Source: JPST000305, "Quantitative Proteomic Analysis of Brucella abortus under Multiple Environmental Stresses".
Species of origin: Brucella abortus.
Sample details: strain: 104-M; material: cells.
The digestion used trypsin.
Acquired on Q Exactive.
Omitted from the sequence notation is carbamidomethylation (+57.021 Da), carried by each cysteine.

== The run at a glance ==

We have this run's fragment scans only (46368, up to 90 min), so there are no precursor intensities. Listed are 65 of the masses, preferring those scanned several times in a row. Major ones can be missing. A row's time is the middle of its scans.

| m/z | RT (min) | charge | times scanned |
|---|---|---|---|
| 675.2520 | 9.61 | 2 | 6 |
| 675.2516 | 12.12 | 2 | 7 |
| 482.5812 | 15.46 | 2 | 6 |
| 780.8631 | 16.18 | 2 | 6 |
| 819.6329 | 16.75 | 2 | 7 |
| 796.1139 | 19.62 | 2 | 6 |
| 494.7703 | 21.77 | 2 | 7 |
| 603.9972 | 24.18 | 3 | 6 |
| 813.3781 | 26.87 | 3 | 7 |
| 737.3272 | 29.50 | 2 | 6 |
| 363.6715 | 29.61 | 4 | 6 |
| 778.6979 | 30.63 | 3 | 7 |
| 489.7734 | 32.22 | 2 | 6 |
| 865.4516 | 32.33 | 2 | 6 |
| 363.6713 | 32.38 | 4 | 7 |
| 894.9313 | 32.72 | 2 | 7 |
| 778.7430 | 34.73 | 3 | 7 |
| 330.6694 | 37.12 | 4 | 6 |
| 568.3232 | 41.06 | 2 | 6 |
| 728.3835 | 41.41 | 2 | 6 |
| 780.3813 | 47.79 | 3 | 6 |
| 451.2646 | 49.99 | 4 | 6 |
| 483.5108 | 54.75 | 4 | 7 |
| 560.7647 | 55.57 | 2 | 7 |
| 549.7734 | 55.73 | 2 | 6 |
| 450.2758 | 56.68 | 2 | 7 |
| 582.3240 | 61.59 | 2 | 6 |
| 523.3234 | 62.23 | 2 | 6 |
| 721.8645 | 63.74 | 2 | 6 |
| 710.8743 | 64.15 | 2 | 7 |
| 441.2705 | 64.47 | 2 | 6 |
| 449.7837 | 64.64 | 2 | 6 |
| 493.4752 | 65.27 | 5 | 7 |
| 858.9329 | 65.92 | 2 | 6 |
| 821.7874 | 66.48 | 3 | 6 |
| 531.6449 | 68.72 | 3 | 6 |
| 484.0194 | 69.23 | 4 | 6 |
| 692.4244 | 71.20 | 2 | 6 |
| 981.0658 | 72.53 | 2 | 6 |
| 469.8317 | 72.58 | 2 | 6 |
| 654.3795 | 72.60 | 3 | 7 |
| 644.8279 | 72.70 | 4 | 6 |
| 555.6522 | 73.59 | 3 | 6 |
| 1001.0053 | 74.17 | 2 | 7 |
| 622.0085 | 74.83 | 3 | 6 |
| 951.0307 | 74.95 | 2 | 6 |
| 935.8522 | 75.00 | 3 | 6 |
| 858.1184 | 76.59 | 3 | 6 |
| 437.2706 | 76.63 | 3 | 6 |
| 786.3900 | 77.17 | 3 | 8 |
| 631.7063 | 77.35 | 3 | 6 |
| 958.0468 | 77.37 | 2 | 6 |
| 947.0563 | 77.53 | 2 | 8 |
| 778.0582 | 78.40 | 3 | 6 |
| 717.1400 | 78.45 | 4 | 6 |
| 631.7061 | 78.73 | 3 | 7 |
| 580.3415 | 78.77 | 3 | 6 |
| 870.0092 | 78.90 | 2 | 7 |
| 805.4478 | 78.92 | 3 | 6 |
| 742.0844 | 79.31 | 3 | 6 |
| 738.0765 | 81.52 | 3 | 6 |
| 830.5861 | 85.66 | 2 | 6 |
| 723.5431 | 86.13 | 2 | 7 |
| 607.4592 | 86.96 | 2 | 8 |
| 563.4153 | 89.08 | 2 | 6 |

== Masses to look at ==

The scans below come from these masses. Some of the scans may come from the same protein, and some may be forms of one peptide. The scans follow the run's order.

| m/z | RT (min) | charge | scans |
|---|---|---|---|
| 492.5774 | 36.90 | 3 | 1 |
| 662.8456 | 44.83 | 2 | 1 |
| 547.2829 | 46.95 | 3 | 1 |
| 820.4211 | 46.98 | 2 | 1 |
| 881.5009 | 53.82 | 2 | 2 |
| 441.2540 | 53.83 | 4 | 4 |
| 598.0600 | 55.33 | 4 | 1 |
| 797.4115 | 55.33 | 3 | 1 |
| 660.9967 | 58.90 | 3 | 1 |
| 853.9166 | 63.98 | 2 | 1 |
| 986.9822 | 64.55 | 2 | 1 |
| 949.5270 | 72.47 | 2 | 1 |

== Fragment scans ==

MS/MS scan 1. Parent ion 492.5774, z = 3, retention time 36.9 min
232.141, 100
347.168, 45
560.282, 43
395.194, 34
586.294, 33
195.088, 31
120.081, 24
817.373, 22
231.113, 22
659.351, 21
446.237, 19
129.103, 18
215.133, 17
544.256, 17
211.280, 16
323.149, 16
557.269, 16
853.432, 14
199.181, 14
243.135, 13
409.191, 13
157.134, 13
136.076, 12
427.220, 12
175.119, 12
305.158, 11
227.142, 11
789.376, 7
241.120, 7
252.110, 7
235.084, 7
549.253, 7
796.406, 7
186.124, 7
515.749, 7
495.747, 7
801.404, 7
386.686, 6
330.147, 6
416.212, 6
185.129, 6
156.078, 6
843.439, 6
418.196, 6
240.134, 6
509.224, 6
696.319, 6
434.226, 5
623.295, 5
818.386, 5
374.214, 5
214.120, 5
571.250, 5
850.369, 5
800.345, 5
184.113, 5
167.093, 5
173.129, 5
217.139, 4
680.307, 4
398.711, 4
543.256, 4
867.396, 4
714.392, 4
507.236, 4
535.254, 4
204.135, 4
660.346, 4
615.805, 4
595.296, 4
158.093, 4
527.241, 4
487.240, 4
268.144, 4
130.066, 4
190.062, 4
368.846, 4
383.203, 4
Top hit: no confident match

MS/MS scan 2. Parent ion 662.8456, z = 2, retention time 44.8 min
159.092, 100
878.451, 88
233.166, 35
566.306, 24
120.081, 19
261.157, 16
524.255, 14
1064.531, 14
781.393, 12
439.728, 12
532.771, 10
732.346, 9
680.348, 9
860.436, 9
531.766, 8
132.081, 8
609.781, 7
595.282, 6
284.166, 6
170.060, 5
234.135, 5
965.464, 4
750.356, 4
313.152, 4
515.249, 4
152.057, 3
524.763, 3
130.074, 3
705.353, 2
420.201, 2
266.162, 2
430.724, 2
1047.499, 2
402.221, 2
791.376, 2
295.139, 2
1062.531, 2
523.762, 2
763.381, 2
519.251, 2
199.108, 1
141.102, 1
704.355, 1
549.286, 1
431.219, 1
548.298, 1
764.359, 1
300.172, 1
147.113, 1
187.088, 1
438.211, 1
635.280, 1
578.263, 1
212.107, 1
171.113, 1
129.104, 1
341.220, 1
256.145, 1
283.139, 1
Top hit: unknown

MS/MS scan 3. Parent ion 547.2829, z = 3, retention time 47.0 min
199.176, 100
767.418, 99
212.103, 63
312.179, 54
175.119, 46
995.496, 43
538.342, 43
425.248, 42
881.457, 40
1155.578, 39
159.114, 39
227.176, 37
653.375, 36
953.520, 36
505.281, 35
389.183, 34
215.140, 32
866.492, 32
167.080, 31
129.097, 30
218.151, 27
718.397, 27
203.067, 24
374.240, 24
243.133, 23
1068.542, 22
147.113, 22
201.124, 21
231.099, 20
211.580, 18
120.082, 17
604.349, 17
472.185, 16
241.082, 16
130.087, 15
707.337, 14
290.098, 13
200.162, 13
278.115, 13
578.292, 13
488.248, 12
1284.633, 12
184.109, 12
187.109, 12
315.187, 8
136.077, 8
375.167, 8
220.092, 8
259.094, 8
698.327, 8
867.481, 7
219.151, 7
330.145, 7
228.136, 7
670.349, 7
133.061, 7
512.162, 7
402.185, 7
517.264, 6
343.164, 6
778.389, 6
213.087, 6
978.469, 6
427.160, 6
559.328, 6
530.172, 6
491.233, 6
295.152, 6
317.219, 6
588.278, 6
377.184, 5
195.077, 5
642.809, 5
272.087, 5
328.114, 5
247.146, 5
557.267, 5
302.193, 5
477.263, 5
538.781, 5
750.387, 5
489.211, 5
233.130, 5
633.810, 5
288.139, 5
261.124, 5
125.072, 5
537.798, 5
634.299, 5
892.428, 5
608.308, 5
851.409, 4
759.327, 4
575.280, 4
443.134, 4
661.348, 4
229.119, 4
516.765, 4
Top hit: ILEESDSVNDLIHR (high)
Protein: DUF465 domain-containing protein (BruAb2_0170, Q579S0)
Peak identities:
- y1, 175.12
- b2, 227.18
- internal-SDS-H2O, 272.09
- internal-SDS, 290.10
- y2-NH3, 295.15
- y2, 312.18
- internal-NDL, 343.16
- y8^2+, 477.26
- y4, 538.34
- y10^2+, 578.29
- y11-H2O^2+, 633.81
- y11-NH3^2+, 634.30
- y11^2+, 642.81
- y5, 653.38
- y12-H2O^2+, 698.33
- y12^2+, 707.34
- y6-NH3, 750.39
- y6, 767.42
- y7, 866.49
- y8, 953.52
- y9, 1068.54
- y10, 1155.58
- y11, 1284.63

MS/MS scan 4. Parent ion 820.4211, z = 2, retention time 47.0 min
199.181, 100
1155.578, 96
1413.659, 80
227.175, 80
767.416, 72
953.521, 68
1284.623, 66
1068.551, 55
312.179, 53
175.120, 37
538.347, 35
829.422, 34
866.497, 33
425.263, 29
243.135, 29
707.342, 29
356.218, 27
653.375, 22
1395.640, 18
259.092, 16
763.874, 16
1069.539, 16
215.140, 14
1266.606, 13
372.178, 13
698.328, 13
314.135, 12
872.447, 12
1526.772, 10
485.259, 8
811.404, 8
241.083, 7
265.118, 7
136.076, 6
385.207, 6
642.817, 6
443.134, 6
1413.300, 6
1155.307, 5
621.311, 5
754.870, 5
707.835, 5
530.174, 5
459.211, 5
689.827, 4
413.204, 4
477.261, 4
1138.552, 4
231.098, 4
The same neutral mass as scan 3, at another charge and at about the same time. Recurring here: scan 3's y7, y8, y8^2+, y9, y10, y11, y11^2+ and y12^2+.
Top hit: ILEESDSVNDLIHR (high)
Protein: DUF465 domain-containing protein (BruAb2_0170, Q579S0)
Peak identities:
- y1, 175.12
- a2, 199.18
- internal-LE-CO, 215.14
- b2, 227.18
- internal-EE-CO, 231.10
- internal-EE-H2O, 241.08
- internal-LE, 243.14
- internal-EE, 259.09
- y2, 312.18
- b3, 356.22
- internal-LEE, 372.18
- y3, 425.26
- internal-LEES, 459.21
- y8^2+, 477.26
- b4, 485.26
- y4, 538.35
- y11^2+, 642.82
- y5, 653.38
- y12-H2O^2+, 698.33
- y12^2+, 707.34
- y13-H2O^2+, 754.87
- y13^2+, 763.87
- y6, 767.42
- precursor-H2O^2+, 811.40
- y7, 866.50
- y8, 953.52
- y9, 1068.55
- y10-NH3, 1138.55
- y10, 1155.58
- y11-H2O, 1266.61
- y11, 1284.62
- y12-H2O, 1395.64
- y12, 1413.66
- y13, 1526.77

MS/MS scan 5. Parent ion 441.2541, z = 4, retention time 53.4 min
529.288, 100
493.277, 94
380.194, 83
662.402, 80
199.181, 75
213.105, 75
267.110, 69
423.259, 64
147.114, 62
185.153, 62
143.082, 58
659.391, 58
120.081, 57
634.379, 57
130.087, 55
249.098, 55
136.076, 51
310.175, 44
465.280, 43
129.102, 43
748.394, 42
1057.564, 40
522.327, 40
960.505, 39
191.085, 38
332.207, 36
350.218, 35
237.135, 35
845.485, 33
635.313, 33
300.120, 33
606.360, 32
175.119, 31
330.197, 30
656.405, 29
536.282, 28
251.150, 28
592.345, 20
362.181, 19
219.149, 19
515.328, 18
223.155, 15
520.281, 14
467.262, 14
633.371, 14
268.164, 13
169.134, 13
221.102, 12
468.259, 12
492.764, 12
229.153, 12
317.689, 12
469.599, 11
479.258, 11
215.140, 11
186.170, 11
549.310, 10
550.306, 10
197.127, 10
Top hit: LLEHIVPDSVHVLYK (high)
Protein: ABC transporter, ATP-binding protein (BruAb1_0941, Q57DH9)
Peak identities:
- y1-H2O, 129.10
- y1-NH3, 130.09
- immonium Y, 136.08
- y1, 147.11
- a2, 199.18
- internal-PDS, 300.12
- y2, 310.18
- y5^2+, 330.20
- internal-HIV, 350.22
- internal-LEH-H2O, 362.18
- internal-LEH, 380.19
- y3, 423.26
- a4, 465.28
- y12^3+, 469.60
- internal-EHIV, 479.26
- b4, 493.28
- y9-H2O^2+, 520.28
- y4, 522.33
- y9^2+, 529.29
- y14^3+, 550.31
- b5, 606.36
- internal-PDSVHV, 635.31
- y5, 659.39
- y7, 845.49
- y8, 960.51
- y9, 1057.56

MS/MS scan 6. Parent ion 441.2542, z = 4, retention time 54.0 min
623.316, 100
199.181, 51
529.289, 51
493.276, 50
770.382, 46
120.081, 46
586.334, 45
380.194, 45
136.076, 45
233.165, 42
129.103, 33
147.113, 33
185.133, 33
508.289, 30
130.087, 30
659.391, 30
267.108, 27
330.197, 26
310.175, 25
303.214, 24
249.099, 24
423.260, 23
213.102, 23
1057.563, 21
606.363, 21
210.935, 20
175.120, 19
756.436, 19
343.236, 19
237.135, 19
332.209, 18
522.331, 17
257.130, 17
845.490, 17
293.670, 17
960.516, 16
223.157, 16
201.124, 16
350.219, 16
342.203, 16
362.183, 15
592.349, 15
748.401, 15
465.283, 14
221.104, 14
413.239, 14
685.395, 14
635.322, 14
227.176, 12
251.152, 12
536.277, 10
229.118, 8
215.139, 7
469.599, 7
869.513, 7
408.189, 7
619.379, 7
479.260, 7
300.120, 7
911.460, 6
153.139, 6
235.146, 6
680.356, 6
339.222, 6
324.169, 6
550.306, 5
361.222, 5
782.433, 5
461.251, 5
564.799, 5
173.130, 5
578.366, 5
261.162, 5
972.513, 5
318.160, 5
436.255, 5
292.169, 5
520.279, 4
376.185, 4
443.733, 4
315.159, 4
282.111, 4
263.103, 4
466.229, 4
The same precursor as scan 5. Shared peaks include scan 5's y5, y5^2+, y7, y8, y9, y9^2+, y12^3+ and y14^3+.
Top hit: LLEHIVPDSVHVLYK (high)
Protein: ABC transporter, ATP-binding protein (BruAb1_0941, Q57DH9)
Peak identities:
- y1-H2O, 129.10
- y1-NH3, 130.09
- immonium Y, 136.08
- y1, 147.11
- a2, 199.18
- b2, 227.18
- internal-PDS-H2O, 282.11
- internal-PDS, 300.12
- y2, 310.18
- internal-SVH, 324.17
- y5^2+, 330.20
- internal-HIV, 350.22
- internal-LEH-H2O, 362.18
- internal-LEH, 380.19
- y3, 423.26
- a4, 465.28
- y12^3+, 469.60
- internal-EHIV, 479.26
- b4, 493.28
- y9-H2O^2+, 520.28
- y4, 522.33
- y9^2+, 529.29
- y14^3+, 550.31
- a5, 578.37
- b5, 606.36
- y5, 659.39
- y7, 845.49
- y8, 960.52
- y9, 1057.56
Likely interfering peptide: LFDFVSR, charge 2, m/z 442.24; its peaks: y1 175.12, b2 261.16, y3 361.22, b3 376.19, y4 508.29, y5 623.32, y6 770.38

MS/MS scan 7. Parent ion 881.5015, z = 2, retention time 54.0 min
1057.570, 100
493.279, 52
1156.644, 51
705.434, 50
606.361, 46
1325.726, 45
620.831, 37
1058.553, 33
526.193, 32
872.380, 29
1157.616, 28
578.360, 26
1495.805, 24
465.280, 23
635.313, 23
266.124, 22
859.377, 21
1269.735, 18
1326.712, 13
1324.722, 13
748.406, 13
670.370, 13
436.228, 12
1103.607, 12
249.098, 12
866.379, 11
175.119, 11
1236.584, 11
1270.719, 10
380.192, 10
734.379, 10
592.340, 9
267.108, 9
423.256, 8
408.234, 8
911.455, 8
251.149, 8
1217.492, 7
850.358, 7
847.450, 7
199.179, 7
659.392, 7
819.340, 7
Same neutral mass as scan 6, in a different charge state and at about the same time. Recurring here: that scan's b4, b5, y3, y5 and y9.
Top hit: LLEHIVPDSVHVLYK (fairly high)
Protein: ABC transporter, ATP-binding protein (BruAb1_0941, Q57DH9)
Peak identities:
- a2, 199.18
- internal-EH-H2O, 249.10
- internal-HI, 251.15
- internal-EH, 267.11
- internal-LEH, 380.19
- y3, 423.26
- a4, 465.28
- b4, 493.28
- b5, 606.36
- b11^2+, 620.83
- internal-PDSVHV, 635.31
- y5, 659.39
- b12^2+, 670.37
- b6, 705.43
- y9, 1057.57
- b10, 1103.61
- y10, 1156.64
- y11, 1269.74

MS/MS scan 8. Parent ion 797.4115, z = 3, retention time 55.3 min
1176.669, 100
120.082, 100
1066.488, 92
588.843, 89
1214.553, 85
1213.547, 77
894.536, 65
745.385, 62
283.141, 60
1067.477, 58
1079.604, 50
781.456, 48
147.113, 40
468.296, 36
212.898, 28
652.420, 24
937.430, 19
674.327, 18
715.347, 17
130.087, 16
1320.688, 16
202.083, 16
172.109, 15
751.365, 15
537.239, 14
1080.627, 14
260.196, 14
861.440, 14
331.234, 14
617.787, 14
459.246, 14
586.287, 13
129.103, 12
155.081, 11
Top hit: SNTPHTLGEEFPGQLEAIHALK at M+1 (high)
Protein: DUF465 domain-containing protein (BruAb2_0170, Q579S0)
Peak identities:
- immonium F, 120.08
- y1-H2O, 129.10
- y1-NH3, 130.09
- y1, 147.11
- internal-PG, 155.08
- b2, 202.08
- y2, 260.20
- internal-PGQ, 283.14
- y3, 331.23
- y4, 468.30
- b5, 537.24
- y11^2+, 588.84
- y6, 652.42
- b7, 751.37
- y7, 781.46
- y8, 894.54
- b9, 937.43
- b10, 1066.49
- y10, 1079.60
- y11, 1176.67
- b11, 1213.55
- b11 13C, 1214.55

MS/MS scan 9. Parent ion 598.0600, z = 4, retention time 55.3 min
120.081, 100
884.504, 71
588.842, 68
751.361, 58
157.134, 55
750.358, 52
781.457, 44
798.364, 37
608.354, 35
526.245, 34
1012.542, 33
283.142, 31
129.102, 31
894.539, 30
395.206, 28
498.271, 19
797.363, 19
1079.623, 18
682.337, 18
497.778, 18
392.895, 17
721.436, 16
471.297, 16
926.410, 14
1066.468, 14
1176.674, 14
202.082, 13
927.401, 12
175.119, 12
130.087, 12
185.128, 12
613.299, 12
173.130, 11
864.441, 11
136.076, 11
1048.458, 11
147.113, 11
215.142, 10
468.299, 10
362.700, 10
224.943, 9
Top hit: SNTPHTLGEEFPGQLEAIHALK (fairly high)
Protein: DUF465 domain-containing protein (BruAb2_0170, Q579S0)
Peak identities:
- immonium F, 120.08
- y1-H2O, 129.10
- y1-NH3, 130.09
- y1, 147.11
- b2, 202.08
- internal-PGQ, 283.14
- y11^3+, 392.90
- y4, 468.30
- y11^2+, 588.84
- y7, 781.46
- y8, 894.54
- b10-H2O, 1048.46
- b10, 1066.47
- y10, 1079.62
- y11, 1176.67
Likely interfering peptide: HPPFAAEIEDGVMYGR, charge 3, m/z 596.95; its peaks: y1 175.12, y3 395.21, y4 526.25, y6 682.34, b7 750.36, y7 797.36, y8 926.41

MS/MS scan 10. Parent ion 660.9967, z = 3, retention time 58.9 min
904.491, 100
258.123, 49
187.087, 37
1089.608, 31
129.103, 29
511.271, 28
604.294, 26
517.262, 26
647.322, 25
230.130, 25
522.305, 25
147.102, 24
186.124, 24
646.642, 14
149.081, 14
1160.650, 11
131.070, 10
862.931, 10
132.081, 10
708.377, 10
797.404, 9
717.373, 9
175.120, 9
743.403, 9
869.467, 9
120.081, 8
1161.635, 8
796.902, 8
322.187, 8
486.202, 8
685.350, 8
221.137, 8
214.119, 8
Top hit: AWMETAMAGKPVADYLAR (fairly high)
Protein: Uncharacterized protein (BruAb1_2084, Q57AF1)
Peak identities:
- y1, 175.12
- internal-GK, 186.12
- a2, 230.13
- b2, 258.12
- y4, 522.31
- y6, 708.38
- y15^2+, 796.90
- y15^2+ 13C, 797.40
- y8, 904.49
- y10, 1089.61
- y11, 1160.65

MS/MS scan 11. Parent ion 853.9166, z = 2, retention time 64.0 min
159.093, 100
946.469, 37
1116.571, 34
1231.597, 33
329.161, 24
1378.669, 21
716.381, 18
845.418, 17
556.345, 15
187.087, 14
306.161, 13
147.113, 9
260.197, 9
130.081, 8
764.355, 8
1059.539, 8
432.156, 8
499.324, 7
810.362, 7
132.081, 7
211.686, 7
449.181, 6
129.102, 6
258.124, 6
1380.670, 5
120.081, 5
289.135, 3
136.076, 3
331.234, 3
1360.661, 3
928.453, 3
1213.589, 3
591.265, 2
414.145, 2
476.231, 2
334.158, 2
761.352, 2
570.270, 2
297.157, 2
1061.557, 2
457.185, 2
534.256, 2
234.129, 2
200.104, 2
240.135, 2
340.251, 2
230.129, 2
Top hit: AAWFDGLTECGPAAIK (high)
Protein: Uncharacterized protein (BruAb1_2084, Q57AF1)
Peak identities:
- immonium F, 120.08
- y1-H2O, 129.10
- y1, 147.11
- immonium W, 159.09
- internal-AW-CO, 230.13
- internal-PAA, 240.14
- internal-AW, 258.12
- y2, 260.20
- internal-GPAA, 297.16
- b3, 329.16
- y3, 331.23
- internal-WFD, 449.18
- b4, 476.23
- y5, 499.32
- y6, 556.35
- y7, 716.38
- y8, 845.42
- y9-H2O, 928.45
- y9, 946.47
- y11, 1116.57
- y12-H2O, 1213.59
- y12, 1231.60
- y13-H2O, 1360.66
- y13, 1378.67

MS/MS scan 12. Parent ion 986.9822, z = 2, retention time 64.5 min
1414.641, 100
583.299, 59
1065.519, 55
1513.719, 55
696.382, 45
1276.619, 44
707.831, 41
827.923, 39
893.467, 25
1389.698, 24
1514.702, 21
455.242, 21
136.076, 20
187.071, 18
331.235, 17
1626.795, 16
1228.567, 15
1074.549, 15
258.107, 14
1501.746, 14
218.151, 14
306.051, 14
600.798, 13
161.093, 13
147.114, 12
Top hit: SLALHLEEN(deam)GYADVIGEAA (fairly high)
Protein: ABC transporter, ATP-binding protein (BruAb1_0941, Q57DH9)
Peak identities:
- immonium Y, 136.08
- y2, 161.09
- internal-AD, 187.07
- internal-GEA, 258.11
- b13^2+, 707.83
- b8, 893.47
- b10, 1065.52
- b11, 1228.57
- b13, 1414.64
- b14, 1513.72
- b15, 1626.80

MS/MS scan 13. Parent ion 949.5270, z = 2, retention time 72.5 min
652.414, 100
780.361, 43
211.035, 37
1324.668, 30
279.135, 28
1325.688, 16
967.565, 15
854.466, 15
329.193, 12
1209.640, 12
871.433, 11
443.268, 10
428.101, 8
Top hit: ILSFIDQNLSDPLLGPR (fairly high)
Protein: Transcriptional regulator, AraC family (BruAb2_0136, Q579V2)
Peak identities:
- y3, 329.19
- b4-H2O, 443.27
- y6, 652.41
- y8, 854.47
- y9, 967.57
- y11, 1209.64
- y12, 1324.67
- b12-H2O, 1325.69

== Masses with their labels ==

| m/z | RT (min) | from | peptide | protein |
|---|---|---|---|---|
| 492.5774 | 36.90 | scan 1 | unknown | - |
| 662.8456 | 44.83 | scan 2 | unknown | - |
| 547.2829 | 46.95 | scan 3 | ILEESDSVNDLIHR | DUF465 domain-containing protein (Q579S0) |
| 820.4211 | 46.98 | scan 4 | ILEESDSVNDLIHR | DUF465 domain-containing protein (Q579S0) |
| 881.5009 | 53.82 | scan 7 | LLEHIVPDSVHVLYK | ABC transporter, ATP-binding protein (Q57DH9) |
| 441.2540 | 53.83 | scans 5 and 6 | LLEHIVPDSVHVLYK | ABC transporter, ATP-binding protein (Q57DH9) |
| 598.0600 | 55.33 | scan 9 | SNTPHTLGEEFPGQLEAIHALK | DUF465 domain-containing protein (Q579S0) |
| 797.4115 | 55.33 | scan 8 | SNTPHTLGEEFPGQLEAIHALK at M+1 | DUF465 domain-containing protein (Q579S0) |
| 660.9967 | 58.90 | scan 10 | AWMETAMAGKPVADYLAR | Uncharacterized protein (Q57AF1) |
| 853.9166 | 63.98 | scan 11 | AAWFDGLTECGPAAIK | Uncharacterized protein (Q57AF1) |
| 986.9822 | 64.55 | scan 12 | SLALHLEEN(deam)GYADVIGEAA | ABC transporter, ATP-binding protein (Q57DH9) |
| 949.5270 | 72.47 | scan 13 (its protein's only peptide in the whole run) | ILSFIDQNLSDPLLGPR | Transcriptional regulator, AraC family (Q579V2) (rests on one peptide) |

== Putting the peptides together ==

- Scans 3, 4, 8 and 9: 2 peptides of DUF465 domain-containing protein (BruAb2_0170, Q579S0). These scans cover residues 2-23 and 32-45 of its 79 residues.
- Scans 5, 6, 7 and 12: 2 peptides of ABC transporter, ATP-binding protein (BruAb1_0941, Q57DH9). These scans cover residues 209-223 and 233-251 of its 251 residues.
- Scans 10 and 11: 2 peptides of Uncharacterized protein (BruAb1_2084, Q57AF1). These scans cover residues 14-29 and 131-148 of its 155 residues.